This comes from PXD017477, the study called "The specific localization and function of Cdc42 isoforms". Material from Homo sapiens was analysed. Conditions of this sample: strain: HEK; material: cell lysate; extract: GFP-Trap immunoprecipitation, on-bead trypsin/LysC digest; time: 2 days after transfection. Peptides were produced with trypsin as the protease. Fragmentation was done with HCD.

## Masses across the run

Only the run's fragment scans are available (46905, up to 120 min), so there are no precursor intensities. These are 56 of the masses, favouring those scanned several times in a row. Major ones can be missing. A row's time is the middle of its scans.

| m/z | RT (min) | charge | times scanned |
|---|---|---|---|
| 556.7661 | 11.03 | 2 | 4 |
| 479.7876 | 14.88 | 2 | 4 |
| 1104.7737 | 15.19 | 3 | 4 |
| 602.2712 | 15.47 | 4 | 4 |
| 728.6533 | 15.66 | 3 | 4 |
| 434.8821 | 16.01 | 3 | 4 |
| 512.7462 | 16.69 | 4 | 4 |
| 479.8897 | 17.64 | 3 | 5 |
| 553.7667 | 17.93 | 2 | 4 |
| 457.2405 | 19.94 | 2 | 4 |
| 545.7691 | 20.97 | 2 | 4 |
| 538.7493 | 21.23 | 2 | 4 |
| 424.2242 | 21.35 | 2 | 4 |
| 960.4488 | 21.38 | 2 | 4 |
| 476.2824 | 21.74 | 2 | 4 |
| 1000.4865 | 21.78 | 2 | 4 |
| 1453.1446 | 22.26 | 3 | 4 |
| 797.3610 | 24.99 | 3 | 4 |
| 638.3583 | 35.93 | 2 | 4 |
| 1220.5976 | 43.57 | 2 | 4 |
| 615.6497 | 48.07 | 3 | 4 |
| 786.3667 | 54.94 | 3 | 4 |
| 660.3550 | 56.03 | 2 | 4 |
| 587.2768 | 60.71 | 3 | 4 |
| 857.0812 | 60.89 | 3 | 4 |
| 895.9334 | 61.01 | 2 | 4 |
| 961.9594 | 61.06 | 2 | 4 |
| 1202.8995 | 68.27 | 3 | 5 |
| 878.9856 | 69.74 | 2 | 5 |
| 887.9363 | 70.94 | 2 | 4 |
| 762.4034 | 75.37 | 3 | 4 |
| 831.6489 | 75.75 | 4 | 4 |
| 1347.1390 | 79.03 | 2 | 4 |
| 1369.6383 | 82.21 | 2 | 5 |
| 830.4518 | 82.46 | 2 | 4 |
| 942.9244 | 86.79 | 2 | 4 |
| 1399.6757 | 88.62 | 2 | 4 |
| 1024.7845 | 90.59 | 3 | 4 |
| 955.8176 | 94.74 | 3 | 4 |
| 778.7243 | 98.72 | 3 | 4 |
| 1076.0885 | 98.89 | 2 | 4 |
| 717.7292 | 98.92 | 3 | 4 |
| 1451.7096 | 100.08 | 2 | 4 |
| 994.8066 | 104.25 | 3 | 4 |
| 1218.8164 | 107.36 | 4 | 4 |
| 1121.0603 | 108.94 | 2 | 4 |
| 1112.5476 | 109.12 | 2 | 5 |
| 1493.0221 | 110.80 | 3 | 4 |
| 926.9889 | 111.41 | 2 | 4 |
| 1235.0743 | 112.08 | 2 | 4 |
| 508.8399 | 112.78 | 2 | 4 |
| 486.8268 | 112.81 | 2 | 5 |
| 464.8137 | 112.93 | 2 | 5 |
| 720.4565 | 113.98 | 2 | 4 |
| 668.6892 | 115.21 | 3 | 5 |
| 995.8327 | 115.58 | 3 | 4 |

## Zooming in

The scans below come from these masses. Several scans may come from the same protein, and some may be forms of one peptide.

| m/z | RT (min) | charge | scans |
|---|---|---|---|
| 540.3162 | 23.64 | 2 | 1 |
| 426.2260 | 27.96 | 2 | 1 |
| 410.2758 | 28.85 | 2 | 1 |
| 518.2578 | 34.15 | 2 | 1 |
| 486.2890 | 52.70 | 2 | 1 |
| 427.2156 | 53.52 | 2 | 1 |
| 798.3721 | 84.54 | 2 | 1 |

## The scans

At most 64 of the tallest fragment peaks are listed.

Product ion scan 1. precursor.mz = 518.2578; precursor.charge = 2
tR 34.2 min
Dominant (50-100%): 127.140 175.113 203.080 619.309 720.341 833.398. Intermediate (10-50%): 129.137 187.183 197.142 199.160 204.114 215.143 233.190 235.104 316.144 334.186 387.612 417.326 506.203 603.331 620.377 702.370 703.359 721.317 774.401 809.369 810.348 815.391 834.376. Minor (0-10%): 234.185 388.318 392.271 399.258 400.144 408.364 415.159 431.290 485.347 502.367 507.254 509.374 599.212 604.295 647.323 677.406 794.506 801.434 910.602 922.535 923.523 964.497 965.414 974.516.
What it could be:
1. AMLTLNNCR: 0.90
Source protein: Fanconi anemia group D2 protein (FANCD2, Q9BXW9)
Identified fragments: y1 at 175.113; b2 at 203.080; y4 at 506.203; y5 at 619.309; y6 at 720.341; y7-18 at 815.391; y7 at 833.398; y8 at 964.497

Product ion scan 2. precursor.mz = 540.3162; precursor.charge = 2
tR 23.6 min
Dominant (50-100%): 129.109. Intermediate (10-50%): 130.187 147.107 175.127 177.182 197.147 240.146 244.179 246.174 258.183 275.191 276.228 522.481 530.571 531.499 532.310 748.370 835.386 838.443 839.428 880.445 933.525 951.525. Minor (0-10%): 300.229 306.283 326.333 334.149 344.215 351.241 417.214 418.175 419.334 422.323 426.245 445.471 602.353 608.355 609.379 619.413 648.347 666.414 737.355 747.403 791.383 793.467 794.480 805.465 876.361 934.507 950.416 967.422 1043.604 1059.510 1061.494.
What it could be:
1. KLTEWFKK: 0.99
Source protein: Stalled ribosome sensor GCN1 (GCN1, Q92616)
Identified fragments: y2-17 at 258.183; y4 at 608.355; y6 at 838.443; b7 at 933.525; y7-17 at 934.507; y7 at 951.525

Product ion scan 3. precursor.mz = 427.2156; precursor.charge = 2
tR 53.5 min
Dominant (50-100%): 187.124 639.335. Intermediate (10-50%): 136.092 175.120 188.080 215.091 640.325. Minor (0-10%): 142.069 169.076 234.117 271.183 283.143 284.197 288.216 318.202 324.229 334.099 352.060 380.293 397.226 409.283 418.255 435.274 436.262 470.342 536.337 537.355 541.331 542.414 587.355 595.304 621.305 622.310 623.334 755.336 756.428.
What it could be:
1. DVCTFLR: 0.90
Source protein: Cytochrome c1, heme protein, mitochondrial (CYC1, P08574)
Identified fragments: y1 at 175.120; y2-17 at 271.183; y3-17 at 418.255; y3 at 435.274; y4 at 536.337; y5-18 at 621.305; y5-17 at 622.310; y5 at 639.335

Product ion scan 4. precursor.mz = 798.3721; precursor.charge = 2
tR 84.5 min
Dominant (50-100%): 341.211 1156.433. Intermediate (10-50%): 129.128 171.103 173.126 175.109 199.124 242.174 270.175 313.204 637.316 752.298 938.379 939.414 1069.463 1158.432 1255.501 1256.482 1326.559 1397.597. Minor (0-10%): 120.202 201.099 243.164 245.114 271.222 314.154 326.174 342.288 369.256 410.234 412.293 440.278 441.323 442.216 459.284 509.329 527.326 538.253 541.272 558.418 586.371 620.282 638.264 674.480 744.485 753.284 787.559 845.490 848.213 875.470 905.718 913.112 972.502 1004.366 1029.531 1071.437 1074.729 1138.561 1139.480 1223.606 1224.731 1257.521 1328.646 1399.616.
What it could be:
1. VVAAVSMWDVCMER: 0.90
Source protein: Dynamin-binding protein (DNMBP, Q6XZF7)
Identified fragments: b3 at 270.175; b4 at 341.211; a5 at 412.293; b5 at 440.278; b6-18 at 509.329; b6 at 527.326; y6 at 752.298; y7 at 938.379; y8 at 1069.463; y9 at 1156.433; y10 at 1255.501; y11 at 1326.559; y12 at 1397.597

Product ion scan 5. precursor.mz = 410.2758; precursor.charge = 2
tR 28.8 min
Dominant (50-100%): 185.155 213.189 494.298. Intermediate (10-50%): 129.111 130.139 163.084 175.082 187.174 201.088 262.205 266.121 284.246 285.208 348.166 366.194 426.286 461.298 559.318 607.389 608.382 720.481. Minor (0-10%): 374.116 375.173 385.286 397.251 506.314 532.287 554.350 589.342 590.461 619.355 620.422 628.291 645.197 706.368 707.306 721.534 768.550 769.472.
What it could be:
1. VLLPLHK: 0.90
Source protein: Serine/threonine-protein phosphatase 2A 56 kDa regulatory subunit delta isoform (PPP2R5D, Q14738) (or a close relative)
Identified fragments: y3 at 397.251; y4 at 494.298; y5 at 607.389; y6 at 720.481

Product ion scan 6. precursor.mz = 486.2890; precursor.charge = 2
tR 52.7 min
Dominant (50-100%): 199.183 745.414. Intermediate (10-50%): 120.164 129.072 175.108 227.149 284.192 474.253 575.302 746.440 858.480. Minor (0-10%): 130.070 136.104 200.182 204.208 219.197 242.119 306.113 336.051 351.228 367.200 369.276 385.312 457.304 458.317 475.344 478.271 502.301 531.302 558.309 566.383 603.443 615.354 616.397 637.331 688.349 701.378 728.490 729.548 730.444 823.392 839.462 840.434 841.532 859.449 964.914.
What it could be:
1. LLGITPVCR: 0.90
Source protein: Probable arginine--tRNA ligase, mitochondrial (RARS2, Q5T160)
Identified fragments: a2 at 199.183; b3 at 284.192; y4 at 474.253; y5 at 575.302; y7 at 745.414; y8 at 858.480

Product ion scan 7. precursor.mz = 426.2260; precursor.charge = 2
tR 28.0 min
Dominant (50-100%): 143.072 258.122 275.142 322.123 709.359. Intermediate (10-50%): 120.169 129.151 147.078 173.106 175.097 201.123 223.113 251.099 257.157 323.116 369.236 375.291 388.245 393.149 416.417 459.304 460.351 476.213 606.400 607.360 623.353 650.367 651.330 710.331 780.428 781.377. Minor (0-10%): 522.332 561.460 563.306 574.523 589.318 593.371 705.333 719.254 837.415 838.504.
What it could be:
1. AACFAIQK: 0.90
Source protein: Serine palmitoyltransferase 1 (SPTLC1, O15269)
Identified fragments: y2-18 at 257.157; y3 at 388.245; b4 at 393.149; y4 at 459.304; y5-17 at 589.318; b7 at 705.333; y6 at 709.359; y7 at 780.428

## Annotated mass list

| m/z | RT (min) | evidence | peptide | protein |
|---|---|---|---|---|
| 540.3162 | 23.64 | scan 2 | KLTEWFKK | GCN1 |
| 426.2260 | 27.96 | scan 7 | AACFAIQK | SPTLC1 |
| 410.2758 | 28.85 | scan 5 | VLLPLHK | PPP2R5D (or a close relative) |
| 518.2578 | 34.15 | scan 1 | AMLTLNNCR | FANCD2 |
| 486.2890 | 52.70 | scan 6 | LLGITPVCR | RARS2 |
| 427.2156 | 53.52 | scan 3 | DVCTFLR | CYC1 |
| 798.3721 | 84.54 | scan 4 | VVAAVSMWDVCMER | DNMBP |